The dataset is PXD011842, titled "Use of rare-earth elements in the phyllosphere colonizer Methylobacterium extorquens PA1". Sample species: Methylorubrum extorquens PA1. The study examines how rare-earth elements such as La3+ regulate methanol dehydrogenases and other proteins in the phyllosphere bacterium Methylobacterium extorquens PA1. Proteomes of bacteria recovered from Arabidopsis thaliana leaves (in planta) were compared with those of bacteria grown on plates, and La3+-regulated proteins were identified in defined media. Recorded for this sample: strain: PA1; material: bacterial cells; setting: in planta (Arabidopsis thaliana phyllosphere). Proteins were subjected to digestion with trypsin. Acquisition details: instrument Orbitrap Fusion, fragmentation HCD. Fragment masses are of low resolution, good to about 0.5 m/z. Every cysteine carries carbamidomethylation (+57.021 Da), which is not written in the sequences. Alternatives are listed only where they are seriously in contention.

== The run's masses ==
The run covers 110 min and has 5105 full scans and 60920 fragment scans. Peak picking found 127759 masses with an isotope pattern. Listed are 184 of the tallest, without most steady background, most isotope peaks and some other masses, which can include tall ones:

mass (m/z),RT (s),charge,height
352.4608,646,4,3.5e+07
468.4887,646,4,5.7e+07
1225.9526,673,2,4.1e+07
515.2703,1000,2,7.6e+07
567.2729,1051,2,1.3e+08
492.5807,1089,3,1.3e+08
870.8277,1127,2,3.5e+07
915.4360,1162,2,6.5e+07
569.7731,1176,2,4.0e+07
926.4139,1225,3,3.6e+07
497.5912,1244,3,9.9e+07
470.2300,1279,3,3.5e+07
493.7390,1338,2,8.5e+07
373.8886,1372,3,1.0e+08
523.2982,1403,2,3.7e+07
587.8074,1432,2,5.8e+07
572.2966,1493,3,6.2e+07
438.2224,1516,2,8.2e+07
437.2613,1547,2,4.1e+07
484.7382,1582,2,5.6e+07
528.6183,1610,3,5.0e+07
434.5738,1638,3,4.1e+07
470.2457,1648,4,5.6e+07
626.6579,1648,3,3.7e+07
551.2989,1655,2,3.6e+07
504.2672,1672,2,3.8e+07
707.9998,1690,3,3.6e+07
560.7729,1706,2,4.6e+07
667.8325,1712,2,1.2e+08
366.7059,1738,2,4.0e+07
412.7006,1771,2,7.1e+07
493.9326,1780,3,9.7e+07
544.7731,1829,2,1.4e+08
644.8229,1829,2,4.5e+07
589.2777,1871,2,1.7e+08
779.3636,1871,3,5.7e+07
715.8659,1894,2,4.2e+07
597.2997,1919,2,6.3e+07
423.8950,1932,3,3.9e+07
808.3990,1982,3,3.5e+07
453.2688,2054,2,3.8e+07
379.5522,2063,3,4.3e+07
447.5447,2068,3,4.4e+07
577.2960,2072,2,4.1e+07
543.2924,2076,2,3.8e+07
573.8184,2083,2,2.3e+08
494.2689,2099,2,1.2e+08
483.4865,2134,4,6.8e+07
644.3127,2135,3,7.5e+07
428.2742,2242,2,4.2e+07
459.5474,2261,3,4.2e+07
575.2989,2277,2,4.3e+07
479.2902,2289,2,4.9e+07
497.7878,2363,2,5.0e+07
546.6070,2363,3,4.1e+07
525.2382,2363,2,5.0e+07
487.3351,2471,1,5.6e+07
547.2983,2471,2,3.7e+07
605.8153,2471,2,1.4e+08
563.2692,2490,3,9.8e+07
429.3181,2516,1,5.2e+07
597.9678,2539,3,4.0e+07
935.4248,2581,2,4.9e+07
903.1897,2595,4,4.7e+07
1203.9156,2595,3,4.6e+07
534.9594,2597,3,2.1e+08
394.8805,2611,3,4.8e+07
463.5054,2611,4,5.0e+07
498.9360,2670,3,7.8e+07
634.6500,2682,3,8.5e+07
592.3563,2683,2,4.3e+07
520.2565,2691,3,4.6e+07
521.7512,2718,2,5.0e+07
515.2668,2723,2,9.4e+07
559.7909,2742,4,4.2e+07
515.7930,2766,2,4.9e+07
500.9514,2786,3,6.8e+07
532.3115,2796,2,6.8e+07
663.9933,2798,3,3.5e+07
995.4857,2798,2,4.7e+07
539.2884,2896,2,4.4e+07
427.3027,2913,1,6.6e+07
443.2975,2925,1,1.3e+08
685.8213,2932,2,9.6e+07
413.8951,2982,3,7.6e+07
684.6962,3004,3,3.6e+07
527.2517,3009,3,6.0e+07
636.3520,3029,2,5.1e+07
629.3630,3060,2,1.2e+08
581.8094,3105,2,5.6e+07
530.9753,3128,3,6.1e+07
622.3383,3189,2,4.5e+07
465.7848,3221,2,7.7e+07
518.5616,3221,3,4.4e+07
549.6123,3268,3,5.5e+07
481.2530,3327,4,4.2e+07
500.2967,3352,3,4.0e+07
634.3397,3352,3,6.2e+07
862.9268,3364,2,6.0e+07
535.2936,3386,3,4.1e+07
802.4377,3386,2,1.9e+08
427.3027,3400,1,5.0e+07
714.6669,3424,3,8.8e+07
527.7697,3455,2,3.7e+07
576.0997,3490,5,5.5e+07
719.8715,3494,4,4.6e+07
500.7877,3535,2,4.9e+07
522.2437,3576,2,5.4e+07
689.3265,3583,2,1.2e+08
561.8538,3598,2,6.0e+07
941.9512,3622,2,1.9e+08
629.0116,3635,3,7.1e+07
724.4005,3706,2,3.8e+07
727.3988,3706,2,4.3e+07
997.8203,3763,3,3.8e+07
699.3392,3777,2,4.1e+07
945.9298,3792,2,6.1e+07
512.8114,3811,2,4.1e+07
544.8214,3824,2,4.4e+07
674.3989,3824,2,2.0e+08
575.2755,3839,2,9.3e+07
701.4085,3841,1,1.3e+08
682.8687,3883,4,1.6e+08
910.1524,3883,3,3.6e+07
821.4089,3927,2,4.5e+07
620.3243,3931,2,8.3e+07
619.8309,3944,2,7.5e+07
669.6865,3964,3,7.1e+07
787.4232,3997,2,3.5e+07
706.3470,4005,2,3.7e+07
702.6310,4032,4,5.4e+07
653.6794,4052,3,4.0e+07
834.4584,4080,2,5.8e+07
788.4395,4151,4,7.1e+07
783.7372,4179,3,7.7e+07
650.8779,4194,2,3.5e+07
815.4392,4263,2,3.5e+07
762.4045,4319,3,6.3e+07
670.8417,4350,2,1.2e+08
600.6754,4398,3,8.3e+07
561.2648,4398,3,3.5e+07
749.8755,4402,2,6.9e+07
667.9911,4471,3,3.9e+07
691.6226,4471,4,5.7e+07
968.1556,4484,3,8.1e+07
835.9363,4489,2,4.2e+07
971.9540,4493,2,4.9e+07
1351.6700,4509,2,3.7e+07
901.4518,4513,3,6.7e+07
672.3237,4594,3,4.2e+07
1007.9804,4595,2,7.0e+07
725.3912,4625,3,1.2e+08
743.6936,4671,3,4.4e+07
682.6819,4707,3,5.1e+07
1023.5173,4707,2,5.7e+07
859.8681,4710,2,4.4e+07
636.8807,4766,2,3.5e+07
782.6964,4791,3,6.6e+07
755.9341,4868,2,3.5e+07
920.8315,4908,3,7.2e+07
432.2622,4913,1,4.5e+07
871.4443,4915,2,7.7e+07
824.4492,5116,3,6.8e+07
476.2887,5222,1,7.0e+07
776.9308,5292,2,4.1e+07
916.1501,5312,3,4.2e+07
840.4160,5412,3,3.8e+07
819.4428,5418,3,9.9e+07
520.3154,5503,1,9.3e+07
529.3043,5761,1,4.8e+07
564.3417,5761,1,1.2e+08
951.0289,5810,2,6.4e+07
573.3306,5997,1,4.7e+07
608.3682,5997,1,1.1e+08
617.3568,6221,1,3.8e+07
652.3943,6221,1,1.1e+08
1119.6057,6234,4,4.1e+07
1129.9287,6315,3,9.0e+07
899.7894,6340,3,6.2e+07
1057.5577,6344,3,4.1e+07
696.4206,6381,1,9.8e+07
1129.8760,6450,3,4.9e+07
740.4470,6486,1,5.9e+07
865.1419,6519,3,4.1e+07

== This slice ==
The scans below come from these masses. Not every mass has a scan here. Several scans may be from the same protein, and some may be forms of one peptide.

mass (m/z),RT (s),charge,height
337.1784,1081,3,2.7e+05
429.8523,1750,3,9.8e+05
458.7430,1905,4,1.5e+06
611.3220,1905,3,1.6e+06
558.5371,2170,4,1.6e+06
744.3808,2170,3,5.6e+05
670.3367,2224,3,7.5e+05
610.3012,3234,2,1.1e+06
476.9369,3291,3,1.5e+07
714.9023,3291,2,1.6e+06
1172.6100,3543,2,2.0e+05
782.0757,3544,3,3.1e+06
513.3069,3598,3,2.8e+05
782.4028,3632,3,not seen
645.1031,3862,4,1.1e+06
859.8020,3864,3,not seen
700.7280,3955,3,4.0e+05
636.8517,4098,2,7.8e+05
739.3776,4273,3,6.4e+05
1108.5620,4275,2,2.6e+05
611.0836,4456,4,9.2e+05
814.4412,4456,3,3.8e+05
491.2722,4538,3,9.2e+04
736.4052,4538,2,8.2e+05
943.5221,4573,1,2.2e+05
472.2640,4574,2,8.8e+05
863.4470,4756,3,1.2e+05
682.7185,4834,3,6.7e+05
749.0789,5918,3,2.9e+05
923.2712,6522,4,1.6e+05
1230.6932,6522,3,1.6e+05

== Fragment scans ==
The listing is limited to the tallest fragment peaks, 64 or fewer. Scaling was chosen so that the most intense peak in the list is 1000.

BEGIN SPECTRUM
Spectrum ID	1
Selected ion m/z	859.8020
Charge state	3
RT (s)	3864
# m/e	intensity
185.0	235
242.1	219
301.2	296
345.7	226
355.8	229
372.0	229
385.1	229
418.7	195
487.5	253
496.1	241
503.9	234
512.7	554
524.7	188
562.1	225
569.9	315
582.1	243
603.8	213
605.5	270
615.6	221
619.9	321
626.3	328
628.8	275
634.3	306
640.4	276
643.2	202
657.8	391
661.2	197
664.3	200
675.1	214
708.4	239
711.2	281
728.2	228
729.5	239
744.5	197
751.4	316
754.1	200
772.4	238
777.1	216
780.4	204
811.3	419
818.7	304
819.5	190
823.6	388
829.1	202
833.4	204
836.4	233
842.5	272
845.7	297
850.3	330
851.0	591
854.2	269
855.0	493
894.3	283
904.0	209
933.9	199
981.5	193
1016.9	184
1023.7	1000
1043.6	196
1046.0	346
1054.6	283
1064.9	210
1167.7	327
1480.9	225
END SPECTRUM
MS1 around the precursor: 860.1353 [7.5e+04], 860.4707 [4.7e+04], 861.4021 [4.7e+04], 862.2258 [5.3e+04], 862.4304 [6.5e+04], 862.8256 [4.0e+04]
Peaks accounted for: b2 (185.0), b3 (242.1), y3 (385.1), y10++ (562.1), y7 (811.3), y23+++ (836.4), precursor-H2O+++ (854.2), y9 (1023.7), b10 (1054.6)
First choice: ALGNRPFVAQTANDVPDALKNLPR
Match probability: 90%

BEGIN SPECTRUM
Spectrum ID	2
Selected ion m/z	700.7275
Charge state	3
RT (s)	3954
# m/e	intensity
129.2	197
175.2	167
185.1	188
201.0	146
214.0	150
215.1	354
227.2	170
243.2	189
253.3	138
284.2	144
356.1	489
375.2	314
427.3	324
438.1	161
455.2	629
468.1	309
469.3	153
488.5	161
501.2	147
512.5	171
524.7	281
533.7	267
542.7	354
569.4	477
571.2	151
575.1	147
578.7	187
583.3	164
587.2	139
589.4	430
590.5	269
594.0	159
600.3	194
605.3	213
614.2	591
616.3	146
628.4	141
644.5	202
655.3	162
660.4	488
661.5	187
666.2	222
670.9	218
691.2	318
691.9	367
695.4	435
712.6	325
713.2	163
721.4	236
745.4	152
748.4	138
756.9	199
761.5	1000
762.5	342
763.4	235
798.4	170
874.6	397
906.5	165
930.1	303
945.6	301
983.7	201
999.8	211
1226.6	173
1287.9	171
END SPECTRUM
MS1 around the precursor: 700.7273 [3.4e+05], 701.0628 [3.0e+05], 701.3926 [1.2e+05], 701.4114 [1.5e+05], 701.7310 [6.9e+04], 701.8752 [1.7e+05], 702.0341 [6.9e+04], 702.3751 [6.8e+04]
Peaks accounted for: y1 (175.2), a2 (215.1), b2 (243.2), b3 (356.1), y3 (375.2), y8++ (438.1), b10++ (542.7), b11-H2O++ (569.4), b11++ (578.7), y5 (589.4), y12-H2O++ (594.0), b12++ (614.2), y13-H2O++ (644.5), y6 (660.4), y6 isotope (661.5), b13++ (670.9), b15++ (756.9), y7 (761.5), y7 isotope (762.5), y8 (874.6), y9 (945.6), b9 (983.7), b12 (1226.6)
First choice: LELRPGETSTAAITATLVTR
Match probability: 99%

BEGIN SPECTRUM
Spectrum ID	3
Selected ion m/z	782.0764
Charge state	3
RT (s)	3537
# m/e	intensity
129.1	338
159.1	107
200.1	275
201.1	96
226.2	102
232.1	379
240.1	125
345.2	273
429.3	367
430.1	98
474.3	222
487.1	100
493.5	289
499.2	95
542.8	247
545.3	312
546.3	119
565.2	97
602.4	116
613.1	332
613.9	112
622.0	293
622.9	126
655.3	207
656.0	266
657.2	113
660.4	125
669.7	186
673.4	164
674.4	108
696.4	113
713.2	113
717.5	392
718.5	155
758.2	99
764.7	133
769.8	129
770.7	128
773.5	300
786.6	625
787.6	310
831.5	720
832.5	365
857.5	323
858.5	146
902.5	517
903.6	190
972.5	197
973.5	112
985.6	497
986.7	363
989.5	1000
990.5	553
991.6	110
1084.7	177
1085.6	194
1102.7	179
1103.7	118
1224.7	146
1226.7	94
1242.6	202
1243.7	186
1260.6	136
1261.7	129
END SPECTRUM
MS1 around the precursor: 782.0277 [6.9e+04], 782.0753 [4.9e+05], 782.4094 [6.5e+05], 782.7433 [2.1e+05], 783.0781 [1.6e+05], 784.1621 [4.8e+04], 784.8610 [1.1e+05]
Peaks accounted for: y2 (232.1), y3 (345.2), b9++ (429.3), y4 (474.3), b10++ (493.5), y5 (545.3), y5 isotope (546.3), b6 or y12++ (602.4), b13++ or y13-H2O++ (622.0), b7-H2O (655.3), y6 (660.4), b14-H2O++ (669.7), b7 (673.4), b15-H2O++ (713.2), y7 (717.5), y7 isotope (718.5), b8 (786.6), b8 isotope (787.6), y8 (831.5), y8 isotope (832.5), b9 (857.5), b9 isotope (858.5), y9 (902.5), y9 isotope (903.6), y10-NH3 (972.5), y10-NH3 isotope (973.5), b10 (985.6), b10 isotope (986.7), y10 (989.5), y10 isotope (990.5), b11 (1084.7), b23++ or y11-NH3 (1085.6), y11 (1102.7), y11 isotope (1103.7), b13-H2O (1224.7), b13 or y13-H2O (1242.6), y13 (1260.6), y13 isotope (1261.7)
First choice: KVTASDAIAQVGTISANGDAEIGR
Match probability: 99%

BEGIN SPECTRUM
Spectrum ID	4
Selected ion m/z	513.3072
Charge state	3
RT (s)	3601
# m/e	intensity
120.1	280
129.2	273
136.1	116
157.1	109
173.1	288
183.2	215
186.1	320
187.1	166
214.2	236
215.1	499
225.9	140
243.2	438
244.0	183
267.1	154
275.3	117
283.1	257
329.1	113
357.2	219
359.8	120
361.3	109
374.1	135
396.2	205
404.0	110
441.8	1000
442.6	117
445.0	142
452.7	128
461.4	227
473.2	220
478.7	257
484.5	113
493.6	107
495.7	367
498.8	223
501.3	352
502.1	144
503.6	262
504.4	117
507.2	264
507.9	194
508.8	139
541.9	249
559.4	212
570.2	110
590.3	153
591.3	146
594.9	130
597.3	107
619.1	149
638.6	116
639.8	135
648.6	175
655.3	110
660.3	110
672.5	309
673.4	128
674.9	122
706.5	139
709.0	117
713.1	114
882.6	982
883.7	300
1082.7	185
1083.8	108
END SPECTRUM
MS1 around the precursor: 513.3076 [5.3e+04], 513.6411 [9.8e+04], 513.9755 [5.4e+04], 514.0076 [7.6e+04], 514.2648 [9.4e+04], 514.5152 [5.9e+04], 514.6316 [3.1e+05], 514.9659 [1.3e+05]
Peaks accounted for: y1-H2O (157.1), a2 (215.1), b2 (243.2), b3 (357.2), y8++ (441.8), y10++ (541.9), y5 (559.4), y12++ (648.6), y6 (672.5), y6 isotope (673.4), y13++ (713.1), y8 (882.6), y8 isotope (883.7), y10 (1082.7), y10 isotope (1083.8)
First choice: LENVSLPLLGQAKR
Match probability: 99%

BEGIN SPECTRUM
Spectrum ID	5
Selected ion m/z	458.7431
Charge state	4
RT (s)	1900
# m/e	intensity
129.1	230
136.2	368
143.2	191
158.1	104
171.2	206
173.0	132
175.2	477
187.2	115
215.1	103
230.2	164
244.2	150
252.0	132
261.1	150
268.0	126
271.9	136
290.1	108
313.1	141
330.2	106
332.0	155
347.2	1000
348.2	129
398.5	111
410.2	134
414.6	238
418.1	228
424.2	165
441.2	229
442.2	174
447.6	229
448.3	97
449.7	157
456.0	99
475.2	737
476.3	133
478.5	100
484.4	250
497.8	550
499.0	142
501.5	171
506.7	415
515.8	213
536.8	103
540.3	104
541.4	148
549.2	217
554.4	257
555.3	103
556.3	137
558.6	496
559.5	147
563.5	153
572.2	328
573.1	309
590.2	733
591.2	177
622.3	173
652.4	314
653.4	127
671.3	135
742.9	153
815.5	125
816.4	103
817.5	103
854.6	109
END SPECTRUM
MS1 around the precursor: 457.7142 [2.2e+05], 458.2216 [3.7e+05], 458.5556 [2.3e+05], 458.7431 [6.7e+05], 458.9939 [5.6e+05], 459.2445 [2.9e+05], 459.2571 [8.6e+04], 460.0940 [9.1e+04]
Peaks accounted for: y1-NH3 (158.1), y1 (175.2), y2 (290.1), y3-NH3 (330.2), y3 (347.2), y4 (418.1), y5 (475.2), y5 isotope (476.3), b4 (484.4), b9-H2O++ (506.7), b9++ (515.8), b10++ (572.2), y6 (590.2), y6 isotope (591.2)
First choice: VRIDKESTTIVDGAGDR
Match probability: 99%

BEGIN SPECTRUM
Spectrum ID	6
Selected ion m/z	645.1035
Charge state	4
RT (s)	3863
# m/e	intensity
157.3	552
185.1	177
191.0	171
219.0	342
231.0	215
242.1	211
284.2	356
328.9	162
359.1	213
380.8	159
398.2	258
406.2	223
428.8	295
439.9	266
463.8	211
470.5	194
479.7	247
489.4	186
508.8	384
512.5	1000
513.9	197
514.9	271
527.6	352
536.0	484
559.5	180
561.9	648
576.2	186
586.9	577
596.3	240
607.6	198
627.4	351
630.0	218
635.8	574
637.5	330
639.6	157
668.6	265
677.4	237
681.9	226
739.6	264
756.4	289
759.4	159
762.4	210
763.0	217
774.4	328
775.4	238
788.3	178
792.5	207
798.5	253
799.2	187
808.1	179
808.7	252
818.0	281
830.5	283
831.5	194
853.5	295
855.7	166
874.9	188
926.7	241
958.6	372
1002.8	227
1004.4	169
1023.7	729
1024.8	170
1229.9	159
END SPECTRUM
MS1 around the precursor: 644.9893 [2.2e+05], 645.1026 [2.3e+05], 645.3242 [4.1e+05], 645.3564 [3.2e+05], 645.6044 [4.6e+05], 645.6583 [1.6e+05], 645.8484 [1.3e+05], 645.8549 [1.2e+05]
The same neutral mass as scan 1, at another charge and at about the same time. Recurring here: that scan's b2, b3, y9 and y10++.
Peaks accounted for: a2 or y1-H2O (157.3), b2 (185.1), b3 (242.1), b9++ or y8++ (463.8), y14+++ (508.8), b5 or y9++ (512.5), b10++ (527.6), y10++ (561.9), y5 (627.4), b7 (756.4), y14++ (762.4), y8 or b9 (926.7), y9 (1023.7), y9 isotope (1024.8)
First choice: ALGNRPFVAQTANDVPDALKNLPR
Match probability: 90%

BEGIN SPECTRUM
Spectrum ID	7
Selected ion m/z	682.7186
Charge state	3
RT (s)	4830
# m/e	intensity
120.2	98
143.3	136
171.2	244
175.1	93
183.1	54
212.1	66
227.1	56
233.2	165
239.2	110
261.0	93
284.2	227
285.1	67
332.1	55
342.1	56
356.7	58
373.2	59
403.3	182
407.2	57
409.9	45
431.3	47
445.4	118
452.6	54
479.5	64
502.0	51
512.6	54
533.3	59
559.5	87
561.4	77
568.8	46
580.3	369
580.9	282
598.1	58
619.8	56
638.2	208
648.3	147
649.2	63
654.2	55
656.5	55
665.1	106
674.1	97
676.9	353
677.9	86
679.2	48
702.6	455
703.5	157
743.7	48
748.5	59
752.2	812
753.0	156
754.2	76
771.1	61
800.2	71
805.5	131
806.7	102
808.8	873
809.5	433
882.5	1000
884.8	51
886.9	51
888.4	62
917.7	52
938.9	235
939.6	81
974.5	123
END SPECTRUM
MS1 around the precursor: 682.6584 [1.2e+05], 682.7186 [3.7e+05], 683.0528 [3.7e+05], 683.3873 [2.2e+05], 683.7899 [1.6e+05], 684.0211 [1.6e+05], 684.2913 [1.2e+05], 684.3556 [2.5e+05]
Peaks accounted for: imm F (120.2), b2 (171.2), y1 (175.1), y3++ (227.1), b3 (284.2), a4 (403.3), b4 (431.3), y10++ (580.3), y11++ (638.2), precursor-H2O+++ (676.9), y12++ (702.6), y13++ (752.2), y14++ (808.8), y16++ (938.9), y17++ (974.5)
First choice: VALFLVEDGVVRPVVYDR
Match probability: 99%

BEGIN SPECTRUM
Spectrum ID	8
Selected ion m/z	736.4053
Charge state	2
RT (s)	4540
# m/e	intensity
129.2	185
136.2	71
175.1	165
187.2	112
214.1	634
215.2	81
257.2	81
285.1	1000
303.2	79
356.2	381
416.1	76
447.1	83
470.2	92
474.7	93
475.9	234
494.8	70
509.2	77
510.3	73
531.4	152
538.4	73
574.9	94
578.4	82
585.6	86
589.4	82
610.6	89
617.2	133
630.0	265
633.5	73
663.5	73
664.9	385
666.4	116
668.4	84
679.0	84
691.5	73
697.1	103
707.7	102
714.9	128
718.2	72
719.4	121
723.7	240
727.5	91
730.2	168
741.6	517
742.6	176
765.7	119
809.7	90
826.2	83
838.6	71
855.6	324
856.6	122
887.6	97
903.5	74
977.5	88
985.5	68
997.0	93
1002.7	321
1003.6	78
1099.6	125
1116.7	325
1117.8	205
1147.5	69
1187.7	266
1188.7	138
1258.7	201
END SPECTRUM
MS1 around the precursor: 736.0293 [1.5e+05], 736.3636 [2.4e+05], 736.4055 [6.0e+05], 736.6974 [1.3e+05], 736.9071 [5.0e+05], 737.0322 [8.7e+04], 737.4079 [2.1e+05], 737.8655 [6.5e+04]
Peaks accounted for: y1 (175.1), b2 (214.1), a3 (257.2), b3 (285.1), y2 (303.2), b4 (356.2), y3 (416.1), b5 (470.2), y4 (531.4), b6 (617.2), y11++ (630.0), precursor-H2O++ (727.5), y6 (741.6), y6 isotope (742.6), y7-NH3 (838.6), y7 (855.6), y7 isotope (856.6), y8-NH3 (985.5), y8 (1002.7), y8 isotope (1003.6), y9-NH3 (1099.6), y9 (1116.7), y9 isotope (1117.8), y10 (1187.7), y10 isotope (1188.7), y11 (1258.7)
First choice: [Carbamyl]-AVAANFNPLDLKR
Match probability: 90%

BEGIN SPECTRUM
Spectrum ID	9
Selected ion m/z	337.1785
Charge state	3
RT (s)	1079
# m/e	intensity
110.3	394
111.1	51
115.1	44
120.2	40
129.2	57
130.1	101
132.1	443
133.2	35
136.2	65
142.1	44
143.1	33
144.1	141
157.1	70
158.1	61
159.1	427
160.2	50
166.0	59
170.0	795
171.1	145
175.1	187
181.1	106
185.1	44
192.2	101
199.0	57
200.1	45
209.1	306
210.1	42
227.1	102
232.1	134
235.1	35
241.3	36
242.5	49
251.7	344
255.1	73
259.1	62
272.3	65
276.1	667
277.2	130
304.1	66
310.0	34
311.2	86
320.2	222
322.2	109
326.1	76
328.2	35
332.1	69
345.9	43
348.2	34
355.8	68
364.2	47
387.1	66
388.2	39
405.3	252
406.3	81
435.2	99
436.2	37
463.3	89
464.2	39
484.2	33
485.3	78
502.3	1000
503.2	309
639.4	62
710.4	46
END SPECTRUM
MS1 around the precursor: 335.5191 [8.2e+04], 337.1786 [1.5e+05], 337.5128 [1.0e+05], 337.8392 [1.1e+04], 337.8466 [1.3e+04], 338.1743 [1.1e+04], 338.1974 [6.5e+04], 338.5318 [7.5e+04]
Peaks accounted for: imm H (110.3), imm W (159.1), y1 (175.1), y4++ (251.7), y2 (276.1), y5-H2O++ (311.2), y5++ (320.2), y6++ (355.8), y3 (405.3), y3 isotope (406.3), y4 (502.3), y4 isotope (503.2), y5 (639.4), y6 (710.4)
First choice: WIAHPETR
Match probability: 99%

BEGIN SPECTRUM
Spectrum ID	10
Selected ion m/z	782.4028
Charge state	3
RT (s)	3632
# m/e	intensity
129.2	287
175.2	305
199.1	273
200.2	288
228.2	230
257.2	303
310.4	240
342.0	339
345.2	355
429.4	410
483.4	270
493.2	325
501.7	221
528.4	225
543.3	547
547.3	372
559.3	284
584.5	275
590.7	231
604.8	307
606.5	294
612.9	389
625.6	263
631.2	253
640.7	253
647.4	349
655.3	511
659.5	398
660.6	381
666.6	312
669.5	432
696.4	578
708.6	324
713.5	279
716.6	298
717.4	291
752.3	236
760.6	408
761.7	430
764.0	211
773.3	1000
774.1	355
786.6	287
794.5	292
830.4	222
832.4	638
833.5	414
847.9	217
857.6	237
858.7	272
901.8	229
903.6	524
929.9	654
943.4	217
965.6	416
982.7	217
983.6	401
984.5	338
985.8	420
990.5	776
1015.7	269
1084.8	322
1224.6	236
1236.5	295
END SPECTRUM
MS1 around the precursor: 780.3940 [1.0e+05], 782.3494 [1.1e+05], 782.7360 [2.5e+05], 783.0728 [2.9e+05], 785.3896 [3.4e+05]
Relative to scan 3, the neutral mass is about 0.98 Da heavier. Shared peaks include scan 3's b8, b9, b9++, b10, b11 and y3.
Peaks accounted for: y1 (175.2), a2 (200.2), b2 (228.2), y3 (345.2), b9++ (429.4), y5-NH3 (528.4), b6-H2O (584.5), b8 (786.6), y8 (832.4), y8 isotope (833.5), b9 (857.6), y9 (903.6), y19++ (929.9), b10 (985.8), y10 (990.5), b11 (1084.8)
First choice: KVTASDAIAQVGTISAN[Deamidated]GDAEIGR
Match probability: 98%

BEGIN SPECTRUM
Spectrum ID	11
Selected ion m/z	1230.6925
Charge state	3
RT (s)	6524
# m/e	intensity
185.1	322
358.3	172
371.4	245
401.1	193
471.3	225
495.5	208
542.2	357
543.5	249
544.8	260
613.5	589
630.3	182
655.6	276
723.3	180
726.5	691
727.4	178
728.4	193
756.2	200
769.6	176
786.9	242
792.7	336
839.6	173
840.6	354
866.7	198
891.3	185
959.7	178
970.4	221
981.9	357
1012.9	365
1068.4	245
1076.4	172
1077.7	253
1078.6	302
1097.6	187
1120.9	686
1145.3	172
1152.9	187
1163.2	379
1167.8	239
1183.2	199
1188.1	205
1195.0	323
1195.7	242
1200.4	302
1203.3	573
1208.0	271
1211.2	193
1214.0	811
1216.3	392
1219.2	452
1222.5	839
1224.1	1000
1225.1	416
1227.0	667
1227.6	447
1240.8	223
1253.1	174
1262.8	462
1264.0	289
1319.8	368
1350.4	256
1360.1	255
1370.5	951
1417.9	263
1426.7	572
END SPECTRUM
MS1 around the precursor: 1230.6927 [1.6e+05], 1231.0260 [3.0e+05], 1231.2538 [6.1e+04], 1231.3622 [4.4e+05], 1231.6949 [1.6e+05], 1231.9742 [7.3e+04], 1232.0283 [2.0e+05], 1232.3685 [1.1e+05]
Peaks accounted for: b2 (185.1), b5 (542.2), b6 (655.6), y7 (726.5), y7 isotope (727.4), y8 or b8 (839.6), y16++ (840.6), y29+++ (1012.9), b11 (1167.8), y27++ or b27++ (1426.7)
First choice: AILEDIAILTNGQTISEDLGIKLENVSLPLLGQAK
Match probability: 90%

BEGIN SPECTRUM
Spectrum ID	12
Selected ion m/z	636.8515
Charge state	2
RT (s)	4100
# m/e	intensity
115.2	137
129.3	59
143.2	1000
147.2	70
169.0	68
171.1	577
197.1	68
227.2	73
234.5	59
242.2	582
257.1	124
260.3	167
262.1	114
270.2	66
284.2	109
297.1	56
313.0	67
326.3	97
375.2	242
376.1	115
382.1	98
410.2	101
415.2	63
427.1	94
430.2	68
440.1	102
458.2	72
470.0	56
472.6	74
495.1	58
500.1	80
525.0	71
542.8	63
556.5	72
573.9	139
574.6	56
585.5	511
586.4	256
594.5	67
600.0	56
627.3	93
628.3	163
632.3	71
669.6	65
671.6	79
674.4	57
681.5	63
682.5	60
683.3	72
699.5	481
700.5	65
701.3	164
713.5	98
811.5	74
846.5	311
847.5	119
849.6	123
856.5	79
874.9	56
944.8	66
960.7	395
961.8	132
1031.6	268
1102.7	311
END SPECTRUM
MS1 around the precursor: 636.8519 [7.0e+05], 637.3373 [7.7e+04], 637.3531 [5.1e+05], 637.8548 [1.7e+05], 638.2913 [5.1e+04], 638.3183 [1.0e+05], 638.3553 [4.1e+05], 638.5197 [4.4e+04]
Peaks accounted for: a2 (143.2), y1 (147.2), b2 (171.1), b3 (242.2), y2 (260.3), y3 (375.2), b5-NH3 (410.2), b5 (427.1), y5 (585.5), y5 isotope (586.4), y6-H2O (681.5), y6 (699.5), y6 isotope (700.5), y7 (846.5), y7 isotope (847.5), y8 (960.7), y8 isotope (961.8), y9 (1031.6), y10 (1102.7)
First choice: AVAANFNPLDLK
Match probability: 99%

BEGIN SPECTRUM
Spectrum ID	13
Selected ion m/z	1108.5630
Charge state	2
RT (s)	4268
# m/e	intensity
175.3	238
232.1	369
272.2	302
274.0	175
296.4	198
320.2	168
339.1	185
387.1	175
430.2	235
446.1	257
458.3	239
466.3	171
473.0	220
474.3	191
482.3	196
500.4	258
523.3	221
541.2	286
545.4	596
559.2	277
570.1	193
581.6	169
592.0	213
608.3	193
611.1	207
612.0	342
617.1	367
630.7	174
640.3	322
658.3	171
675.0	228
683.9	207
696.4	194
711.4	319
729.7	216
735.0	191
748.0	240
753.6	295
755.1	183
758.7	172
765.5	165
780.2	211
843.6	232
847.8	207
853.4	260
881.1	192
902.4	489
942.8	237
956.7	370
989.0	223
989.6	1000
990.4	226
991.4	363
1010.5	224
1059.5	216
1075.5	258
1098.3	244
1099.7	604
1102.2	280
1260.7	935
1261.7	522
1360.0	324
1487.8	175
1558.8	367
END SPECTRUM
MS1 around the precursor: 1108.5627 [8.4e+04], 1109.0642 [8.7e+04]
Against scan 3, this peptide measures about 128.10 Da lighter. Shared peaks include that scan's y2, y9, y10 and y13. Shifted by that mass: scan 3's b8 to 658.3 (b7 here), b11 to 956.7 (b10 here).
Peaks accounted for: y1 (175.3), y2 (232.1), b3 (272.2), b5 or y4 (474.3), y5 or b6 (545.4), b7-H2O (640.3), b7 (658.3), b8-H2O (711.4), y16++ (780.2), y9 (902.4), b10 (956.7), y10 (989.6), y10 isotope (990.4), precursor-H2O++ (1099.7), y13 (1260.7), y13 isotope (1261.7), y14 (1360.0), y15 (1487.8), y16 (1558.8)
First choice: VTASDAIAQVGTISANGDAEIGR
Match probability: 99%

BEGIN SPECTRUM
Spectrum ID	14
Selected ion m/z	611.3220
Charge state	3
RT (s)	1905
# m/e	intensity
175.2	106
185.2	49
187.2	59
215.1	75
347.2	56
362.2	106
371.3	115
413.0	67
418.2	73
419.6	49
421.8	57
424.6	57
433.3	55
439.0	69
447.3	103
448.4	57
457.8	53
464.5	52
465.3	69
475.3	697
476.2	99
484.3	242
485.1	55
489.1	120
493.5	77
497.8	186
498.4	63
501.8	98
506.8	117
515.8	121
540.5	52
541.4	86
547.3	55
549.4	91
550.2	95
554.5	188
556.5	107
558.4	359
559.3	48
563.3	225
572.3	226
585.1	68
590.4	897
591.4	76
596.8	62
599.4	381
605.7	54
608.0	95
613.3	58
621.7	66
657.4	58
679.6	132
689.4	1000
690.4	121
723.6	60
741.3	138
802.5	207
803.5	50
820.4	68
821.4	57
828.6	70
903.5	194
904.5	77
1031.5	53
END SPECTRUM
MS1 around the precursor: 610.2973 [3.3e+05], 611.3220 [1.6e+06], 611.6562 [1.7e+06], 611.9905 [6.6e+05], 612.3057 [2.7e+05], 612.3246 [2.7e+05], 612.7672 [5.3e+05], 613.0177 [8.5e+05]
The same neutral mass as scan 5, in a different charge state and at about the same time. Shared peaks include that scan's b4, b9++, y1, y3, y4, y5 and y6.
Peaks accounted for: y1 (175.2), b3++ (185.2), y3 (347.2), b6++ (371.3), y4 (418.2), b8++ (465.3), y5 (475.3), y5 isotope (476.2), b4 (484.3), b9-H2O++ (506.8), b9++ (515.8), y6-H2O or b10++ (572.3), y6 (590.4), y6 isotope (591.4), b12++ (679.6), y7 (689.4), y7 isotope (690.4), b6 (741.3), y8 (802.5), y8 isotope (803.5), b7 (828.6), y9 (903.5), y9 isotope (904.5)
First choice: VRIDKESTTIVDGAGDR
Match probability: 99%

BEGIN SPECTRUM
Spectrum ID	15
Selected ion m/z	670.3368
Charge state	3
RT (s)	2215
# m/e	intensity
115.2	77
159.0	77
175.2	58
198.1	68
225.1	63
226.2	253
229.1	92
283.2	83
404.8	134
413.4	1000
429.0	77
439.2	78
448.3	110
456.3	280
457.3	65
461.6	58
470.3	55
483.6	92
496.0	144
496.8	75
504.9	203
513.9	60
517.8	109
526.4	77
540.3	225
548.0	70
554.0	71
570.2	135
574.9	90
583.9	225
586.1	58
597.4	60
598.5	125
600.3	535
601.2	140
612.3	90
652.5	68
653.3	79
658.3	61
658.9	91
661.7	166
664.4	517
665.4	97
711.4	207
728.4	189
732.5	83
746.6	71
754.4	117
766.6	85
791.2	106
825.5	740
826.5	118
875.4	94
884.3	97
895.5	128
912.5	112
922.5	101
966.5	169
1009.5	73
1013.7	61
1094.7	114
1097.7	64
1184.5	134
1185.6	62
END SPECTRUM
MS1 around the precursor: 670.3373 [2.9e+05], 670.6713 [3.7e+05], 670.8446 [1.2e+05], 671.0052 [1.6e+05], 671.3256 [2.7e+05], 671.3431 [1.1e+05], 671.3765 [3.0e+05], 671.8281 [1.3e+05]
Peaks accounted for: imm W (159.0), y1 (175.2), b2-H2O (225.1), b2-NH3 (226.2), y2-NH3 or y4++ (229.1), y8++ (413.4), y4 (456.3), y4 isotope (457.3), b8++ (470.3), b9-H2O++ (504.9), b9++ (513.9), y5-NH3 (526.4), b10-H2O++ (540.3), b11-H2O++ or y17-H2O+++ (583.9), y6 (600.3), y6 isotope (601.2), precursor-H2O+++ (664.4), y7-NH3 (711.4), y7 (728.4), y16++ (791.2), y8 (825.5), y8 isotope (826.5), y17-NH3++ or y17-H2O++ (875.4), y17++ (884.3), y9-NH3 (895.5), y9 (912.5), b8-NH3 (922.5), y10-NH3 (966.5), b9-NH3 (1009.5), b10 (1097.7), b11 (1184.5), b11 isotope (1185.6)
First choice: QNWGREPASASPQGSPLAR
Match probability: 99%

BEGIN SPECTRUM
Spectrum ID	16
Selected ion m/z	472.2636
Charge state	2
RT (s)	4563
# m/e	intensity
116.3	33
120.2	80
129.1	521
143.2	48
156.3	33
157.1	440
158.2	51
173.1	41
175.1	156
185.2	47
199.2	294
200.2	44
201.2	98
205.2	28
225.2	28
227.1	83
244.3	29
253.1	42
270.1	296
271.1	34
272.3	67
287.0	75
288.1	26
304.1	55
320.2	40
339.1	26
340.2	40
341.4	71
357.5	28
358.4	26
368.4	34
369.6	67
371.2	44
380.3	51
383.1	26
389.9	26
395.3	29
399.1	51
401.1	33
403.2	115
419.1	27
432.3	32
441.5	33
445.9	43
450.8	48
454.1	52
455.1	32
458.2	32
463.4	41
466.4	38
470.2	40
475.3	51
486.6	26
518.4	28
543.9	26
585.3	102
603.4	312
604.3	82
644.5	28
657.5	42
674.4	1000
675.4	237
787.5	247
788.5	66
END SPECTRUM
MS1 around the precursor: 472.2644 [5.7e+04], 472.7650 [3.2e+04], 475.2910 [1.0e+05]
Peaks accounted for: a1 (129.1), b1 (157.1), y1 (175.1), b2 (270.1), y2 (304.1), b3 (341.4), y3 (403.2), b4 (470.2), y5-H2O (585.3), y5 (603.4), y5 isotope (604.3), y6 (674.4), y6 isotope (675.4), y7 (787.5), y7 isotope (788.5)
First choice: [Carbamyl]-LIAEAVER
Match probability: 85%

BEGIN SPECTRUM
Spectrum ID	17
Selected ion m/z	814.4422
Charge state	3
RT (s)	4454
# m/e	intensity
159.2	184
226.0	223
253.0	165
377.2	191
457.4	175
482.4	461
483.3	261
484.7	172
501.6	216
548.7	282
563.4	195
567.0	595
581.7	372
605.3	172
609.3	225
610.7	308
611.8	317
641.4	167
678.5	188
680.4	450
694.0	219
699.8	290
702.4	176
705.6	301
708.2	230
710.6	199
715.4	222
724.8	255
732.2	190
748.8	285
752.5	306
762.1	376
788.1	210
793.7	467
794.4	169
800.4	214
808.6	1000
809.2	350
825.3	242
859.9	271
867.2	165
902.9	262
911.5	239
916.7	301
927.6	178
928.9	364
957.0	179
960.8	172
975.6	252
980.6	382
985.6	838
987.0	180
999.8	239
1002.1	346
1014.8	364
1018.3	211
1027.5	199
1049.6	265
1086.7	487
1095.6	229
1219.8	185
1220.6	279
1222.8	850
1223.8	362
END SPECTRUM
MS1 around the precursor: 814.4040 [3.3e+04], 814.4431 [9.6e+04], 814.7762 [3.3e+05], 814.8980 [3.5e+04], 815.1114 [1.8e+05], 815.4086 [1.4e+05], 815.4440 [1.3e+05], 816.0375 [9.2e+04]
Peaks accounted for: imm W (159.2), y4 (482.4), y11++ (610.7), b11++ (611.8), b6 (680.4), y6 (710.6), y14++ (732.2), b7 (793.7), precursor-H2O+++ (808.6), y15++ (825.3), y8 (928.9), b18++ (980.6), y9 (985.6), y20++ (1086.7), y11 (1219.8), b11 (1222.8), b11 isotope (1223.8)
First choice: IRPEALIWGGEPHGFAVEPLPR
Match probability: 99%

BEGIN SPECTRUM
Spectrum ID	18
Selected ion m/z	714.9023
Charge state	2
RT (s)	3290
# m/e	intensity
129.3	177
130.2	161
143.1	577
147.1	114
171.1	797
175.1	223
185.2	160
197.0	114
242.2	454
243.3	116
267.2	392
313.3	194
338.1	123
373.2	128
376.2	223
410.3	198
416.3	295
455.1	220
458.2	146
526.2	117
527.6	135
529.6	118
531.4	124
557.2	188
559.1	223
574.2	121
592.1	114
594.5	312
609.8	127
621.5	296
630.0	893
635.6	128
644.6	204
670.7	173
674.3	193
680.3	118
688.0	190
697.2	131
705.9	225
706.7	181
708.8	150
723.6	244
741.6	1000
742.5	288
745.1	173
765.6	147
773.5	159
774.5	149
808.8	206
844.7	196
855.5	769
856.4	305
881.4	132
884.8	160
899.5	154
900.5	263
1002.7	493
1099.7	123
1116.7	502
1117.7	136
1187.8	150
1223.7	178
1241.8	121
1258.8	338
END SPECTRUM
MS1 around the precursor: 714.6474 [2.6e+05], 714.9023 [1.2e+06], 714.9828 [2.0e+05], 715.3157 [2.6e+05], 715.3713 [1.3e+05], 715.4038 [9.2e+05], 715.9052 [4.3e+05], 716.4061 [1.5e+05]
Against scan 8, the neutral mass is about 43.01 Da lighter. Shared peaks include scan 8's y4, y6, y7, y8, y9, y10, y11 and y11++. Shifted by that mass: that scan's b2 to 171.1, b3 to 242.2, b4 to 313.3, b6 to 574.2.
Peaks accounted for: a2 (143.1), b2 (171.1), y1 (175.1), b3 (242.2), b4 (313.3), b5-NH3 (410.3), y3 (416.3), y4 (531.4), y9++ (559.1), b6 (574.2), y10++ (594.5), y11++ (630.0), y5 (644.6), precursor-H2O++ (705.9), y6 (741.6), y6 isotope (742.5), y7 (855.5), y7 isotope (856.4), b9-NH3 (881.4), y8 (1002.7), y9 (1116.7), y9 isotope (1117.7), y10 (1187.8), y11-NH3 (1241.8), y11 (1258.8)
First choice: AVAANFNPLDLKR
Match probability: 99%

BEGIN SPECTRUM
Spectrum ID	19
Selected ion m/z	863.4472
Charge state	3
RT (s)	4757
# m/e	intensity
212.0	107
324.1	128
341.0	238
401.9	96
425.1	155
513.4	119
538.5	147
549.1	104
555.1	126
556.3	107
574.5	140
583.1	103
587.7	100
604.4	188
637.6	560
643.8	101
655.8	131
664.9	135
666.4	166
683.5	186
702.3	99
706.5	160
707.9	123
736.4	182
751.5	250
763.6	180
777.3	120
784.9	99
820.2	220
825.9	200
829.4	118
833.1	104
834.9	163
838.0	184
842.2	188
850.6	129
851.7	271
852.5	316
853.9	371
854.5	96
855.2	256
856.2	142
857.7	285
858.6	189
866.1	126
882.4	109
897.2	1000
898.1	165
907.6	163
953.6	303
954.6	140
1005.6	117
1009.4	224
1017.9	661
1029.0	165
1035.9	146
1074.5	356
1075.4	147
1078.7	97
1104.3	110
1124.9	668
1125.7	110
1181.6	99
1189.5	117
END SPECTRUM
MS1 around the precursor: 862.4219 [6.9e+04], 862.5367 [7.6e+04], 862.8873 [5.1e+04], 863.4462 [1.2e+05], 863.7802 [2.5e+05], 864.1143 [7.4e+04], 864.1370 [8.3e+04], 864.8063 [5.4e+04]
Peaks accounted for: b2 (212.0), b3-NH3 (324.1), b3 (341.0), b5 (555.1), y5 (574.5), y11++ (637.6), b6-NH3 (666.4), b6 (683.5), b13-H2O++ (706.5), y13++ (751.5), b15-H2O++ (833.1), b15++ (842.2), y15++ (853.9), precursor-H2O+++ (857.7), y16++ (897.2), y17++ (953.6), y18++ (1017.9), y19++ (1074.5), y20++ (1124.9), y21++ (1189.5)
First choice: NPETLQISGFLDNRPQGFGLTQR
Match probability: 99%

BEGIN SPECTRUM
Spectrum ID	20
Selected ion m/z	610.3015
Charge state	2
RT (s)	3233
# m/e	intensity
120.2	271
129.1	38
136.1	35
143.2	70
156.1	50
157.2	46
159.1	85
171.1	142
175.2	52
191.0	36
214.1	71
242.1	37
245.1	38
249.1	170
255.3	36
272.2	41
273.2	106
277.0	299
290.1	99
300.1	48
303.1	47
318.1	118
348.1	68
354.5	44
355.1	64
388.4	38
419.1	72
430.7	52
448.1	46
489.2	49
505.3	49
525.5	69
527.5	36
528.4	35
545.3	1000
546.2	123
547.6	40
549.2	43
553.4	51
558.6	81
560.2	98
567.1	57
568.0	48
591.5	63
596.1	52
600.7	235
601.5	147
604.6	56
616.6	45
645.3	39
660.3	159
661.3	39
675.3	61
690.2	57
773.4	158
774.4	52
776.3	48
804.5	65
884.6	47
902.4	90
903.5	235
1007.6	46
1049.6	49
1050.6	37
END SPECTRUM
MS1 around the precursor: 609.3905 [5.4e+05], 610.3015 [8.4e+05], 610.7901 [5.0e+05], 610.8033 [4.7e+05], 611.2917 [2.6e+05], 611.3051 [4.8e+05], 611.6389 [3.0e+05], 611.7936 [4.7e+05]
Peaks accounted for: imm F (120.2), a2 (143.2), b2 (171.1), y1 (175.2), y5++ (273.2), a3 (290.1), b3-H2O (300.1), b3 (318.1), y4 (448.1), y5 (545.3), y5 isotope (546.2), b5 (560.2), y6 (660.3), y6 isotope (661.3), b6 (675.3), y7 (773.4), y7 isotope (774.4), y8 (902.4), y9 (1049.6), y9 isotope (1050.6)
First choice: VAFELDPGSER
Match probability: 99%

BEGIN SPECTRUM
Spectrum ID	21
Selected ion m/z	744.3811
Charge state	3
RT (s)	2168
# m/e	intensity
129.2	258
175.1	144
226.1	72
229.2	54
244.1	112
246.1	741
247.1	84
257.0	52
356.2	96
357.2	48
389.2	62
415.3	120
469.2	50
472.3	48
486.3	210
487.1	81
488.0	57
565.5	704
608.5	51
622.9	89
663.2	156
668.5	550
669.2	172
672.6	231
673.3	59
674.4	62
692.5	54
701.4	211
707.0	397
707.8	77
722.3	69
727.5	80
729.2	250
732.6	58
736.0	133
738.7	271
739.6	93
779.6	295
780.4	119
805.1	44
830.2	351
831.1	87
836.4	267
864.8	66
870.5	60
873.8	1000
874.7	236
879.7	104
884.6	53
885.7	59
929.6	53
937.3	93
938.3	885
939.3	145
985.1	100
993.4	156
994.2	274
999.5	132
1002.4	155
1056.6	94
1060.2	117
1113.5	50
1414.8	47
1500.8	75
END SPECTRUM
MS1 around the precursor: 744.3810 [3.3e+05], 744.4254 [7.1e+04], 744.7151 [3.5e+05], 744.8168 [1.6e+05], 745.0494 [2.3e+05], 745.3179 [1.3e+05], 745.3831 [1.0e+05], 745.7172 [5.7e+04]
Peaks accounted for: y1 (175.1), b4++ (244.1), y2 (246.1), y7++ (415.3), b4-NH3 (469.2), b4 (486.3), y11++ (565.5), y12++ (622.9), y19+++ (668.5), y13++ (672.6), y6 (673.3), b6 (674.4), y20+++ (707.0), y14++ (729.2), precursor-H2O+++ (738.7), y15++ (779.6), y16++ (830.2), y17++ (873.8), b17++ (879.7), y18++ (938.3), y19++ (1002.4)
First choice: IDKESTTIVDGAGDRAQIDAR
Match probability: 99%

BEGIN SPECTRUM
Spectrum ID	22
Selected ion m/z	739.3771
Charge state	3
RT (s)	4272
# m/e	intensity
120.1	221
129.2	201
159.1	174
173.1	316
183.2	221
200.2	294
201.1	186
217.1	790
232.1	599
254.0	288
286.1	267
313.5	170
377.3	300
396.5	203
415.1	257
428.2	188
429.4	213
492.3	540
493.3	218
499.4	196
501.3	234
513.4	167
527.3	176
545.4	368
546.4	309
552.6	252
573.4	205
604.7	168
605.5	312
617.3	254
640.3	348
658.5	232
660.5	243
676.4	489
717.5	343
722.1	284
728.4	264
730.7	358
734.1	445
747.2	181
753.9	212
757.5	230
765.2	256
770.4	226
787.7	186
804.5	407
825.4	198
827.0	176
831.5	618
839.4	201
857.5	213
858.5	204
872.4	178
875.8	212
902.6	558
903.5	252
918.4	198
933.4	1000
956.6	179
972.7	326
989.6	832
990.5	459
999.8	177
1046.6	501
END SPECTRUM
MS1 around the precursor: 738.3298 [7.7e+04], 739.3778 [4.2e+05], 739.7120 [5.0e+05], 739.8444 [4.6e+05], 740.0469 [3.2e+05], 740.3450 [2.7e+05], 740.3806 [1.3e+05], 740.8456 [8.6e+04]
The same neutral mass as scan 13, in a different charge state and at about the same time. The peaks in common include that scan's b10, y2, y9 and y10.
Peaks accounted for: a2 (173.1), b2-H2O (183.2), y2 (232.1), b6-H2O or y5-H2O (527.3), y5 (545.4), b13-H2O++ (605.5), y6 (660.5), y7 (717.5), y8 (831.5), b9 (857.5), y9 (902.6), y9 isotope (903.5), b10 (956.6), y10 (989.6), y10 isotope (990.5)
First choice: VTASDAIAQVGTISANGDAEIGR
Match probability: 99%

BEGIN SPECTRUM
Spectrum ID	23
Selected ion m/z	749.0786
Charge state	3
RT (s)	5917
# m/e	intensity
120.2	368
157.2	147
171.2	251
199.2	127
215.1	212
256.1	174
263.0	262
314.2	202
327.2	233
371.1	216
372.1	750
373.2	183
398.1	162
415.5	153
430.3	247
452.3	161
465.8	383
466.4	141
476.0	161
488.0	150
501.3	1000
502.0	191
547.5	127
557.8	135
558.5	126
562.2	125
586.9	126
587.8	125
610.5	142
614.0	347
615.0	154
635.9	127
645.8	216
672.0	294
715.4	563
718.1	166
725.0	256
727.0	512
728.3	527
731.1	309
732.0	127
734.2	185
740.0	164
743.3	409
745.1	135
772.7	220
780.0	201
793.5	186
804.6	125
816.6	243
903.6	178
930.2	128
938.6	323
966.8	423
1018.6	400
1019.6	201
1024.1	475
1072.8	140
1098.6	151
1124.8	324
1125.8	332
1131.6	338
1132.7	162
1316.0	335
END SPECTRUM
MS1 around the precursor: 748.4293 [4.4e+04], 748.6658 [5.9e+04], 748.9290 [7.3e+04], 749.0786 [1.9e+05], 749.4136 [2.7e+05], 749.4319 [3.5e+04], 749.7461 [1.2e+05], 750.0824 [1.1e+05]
Peaks accounted for: y1-H2O (157.2), a2 (171.2), b2 (199.2), b3 (314.2), b4 (371.1), y4 (430.3), y9++ (452.3), b9++ (465.8), y5 (501.3), b13++ (672.0), b14++ (715.4), y14-H2O++ (718.1), y14++ (727.0), precursor-H2O+++ (743.3), b8 (793.5), y8 or b16++ (816.6), y9 (903.6), y19++ (966.8), y10 (1018.6), y10 isotope (1019.6), y20++ (1024.1), y21++ (1072.8), y11 (1131.6), y11 isotope (1132.7), y13 (1316.0)
First choice: TPDGPLVIHALLDSDSLAAALR
Match probability: 99%

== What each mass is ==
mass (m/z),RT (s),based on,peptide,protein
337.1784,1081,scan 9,WIAHPETR,Glucan biosynthesis protein D (A0AAX3WBR0)
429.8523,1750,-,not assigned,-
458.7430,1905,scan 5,VRIDKESTTIVDGAGDR,groL
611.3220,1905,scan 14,VRIDKESTTIVDGAGDR,groL
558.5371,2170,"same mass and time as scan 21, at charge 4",IDKESTTIVDGAGDRAQIDAR,groL
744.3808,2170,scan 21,IDKESTTIVDGAGDRAQIDAR,groL
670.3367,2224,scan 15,QNWGREPASASPQGSPLAR,Glucan biosynthesis protein D (A0AAX3WBR0)
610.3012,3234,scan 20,VAFELDPGSER,Glucan biosynthesis protein D (A0AAX3WBR0)
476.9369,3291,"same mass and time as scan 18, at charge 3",AVAANFNPLDLKR,groL
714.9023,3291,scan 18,AVAANFNPLDLKR,groL
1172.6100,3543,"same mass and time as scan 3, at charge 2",KVTASDAIAQVGTISANGDAEIGR,groL
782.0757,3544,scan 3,KVTASDAIAQVGTISANGDAEIGR,groL
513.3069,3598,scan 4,LENVSLPLLGQAKR,groL
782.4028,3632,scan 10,KVTASDAIAQVGTISAN[Deamidated]GDAEIGR,groL
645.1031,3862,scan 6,ALGNRPFVAQTANDVPDALKNLPR,Glucan biosynthesis protein D (A0AAX3WBR0)
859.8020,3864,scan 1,ALGNRPFVAQTANDVPDALKNLPR,Glucan biosynthesis protein D (A0AAX3WBR0)
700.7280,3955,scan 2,LELRPGETSTAAITATLVTR,Glucan biosynthesis protein D (A0AAX3WBR0)
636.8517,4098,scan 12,AVAANFNPLDLK,groL
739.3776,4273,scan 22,VTASDAIAQVGTISANGDAEIGR,groL
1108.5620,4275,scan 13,VTASDAIAQVGTISANGDAEIGR,groL
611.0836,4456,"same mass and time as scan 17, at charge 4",IRPEALIWGGEPHGFAVEPLPR,Glucan biosynthesis protein D (A0AAX3WBR0)
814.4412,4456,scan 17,IRPEALIWGGEPHGFAVEPLPR,Glucan biosynthesis protein D (A0AAX3WBR0)
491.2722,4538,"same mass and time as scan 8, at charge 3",[Carbamyl]-AVAANFNPLDLKR,groL
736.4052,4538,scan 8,[Carbamyl]-AVAANFNPLDLKR,groL
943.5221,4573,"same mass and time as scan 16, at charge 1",[Carbamyl]-LIAEAVER,groL
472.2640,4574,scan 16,[Carbamyl]-LIAEAVER,groL
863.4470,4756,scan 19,NPETLQISGFLDNRPQGFGLTQR,Glucan biosynthesis protein D (A0AAX3WBR0)
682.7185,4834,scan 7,VALFLVEDGVVRPVVYDR,Glucan biosynthesis protein D (A0AAX3WBR0)
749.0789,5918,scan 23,TPDGPLVIHALLDSDSLAAALR,Glucan biosynthesis protein D (A0AAX3WBR0)
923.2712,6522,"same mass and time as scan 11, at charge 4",AILEDIAILTNGQTISEDLGIKLENVSLPLLGQAK,groL
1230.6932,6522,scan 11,AILEDIAILTNGQTISEDLGIKLENVSLPLLGQAK,groL

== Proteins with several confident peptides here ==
- Scans 1, 2, 6, 7, 9, 15, 17, 19, 20 and 23: 9 peptides of Glucan biosynthesis protein D (KEC54_20705, A0AAX3WBR0, Methylorubrum extorquens). These scans cover residues 66-89, 97-118, 126-143, 232-273, 327-349, 430-448, 502-509 and 513-523 of its 548 residues.
- Scans 3, 4, 5, 8, 10, 11, 12, 13, 14, 16, 18, 21 and 22: 9 peptides of Chaperonin GroEL (groL, A0AAX3WAC8, Methylorubrum extorquens). These scans cover residues 106-118, 137-168 and 287-345 of its 540 residues.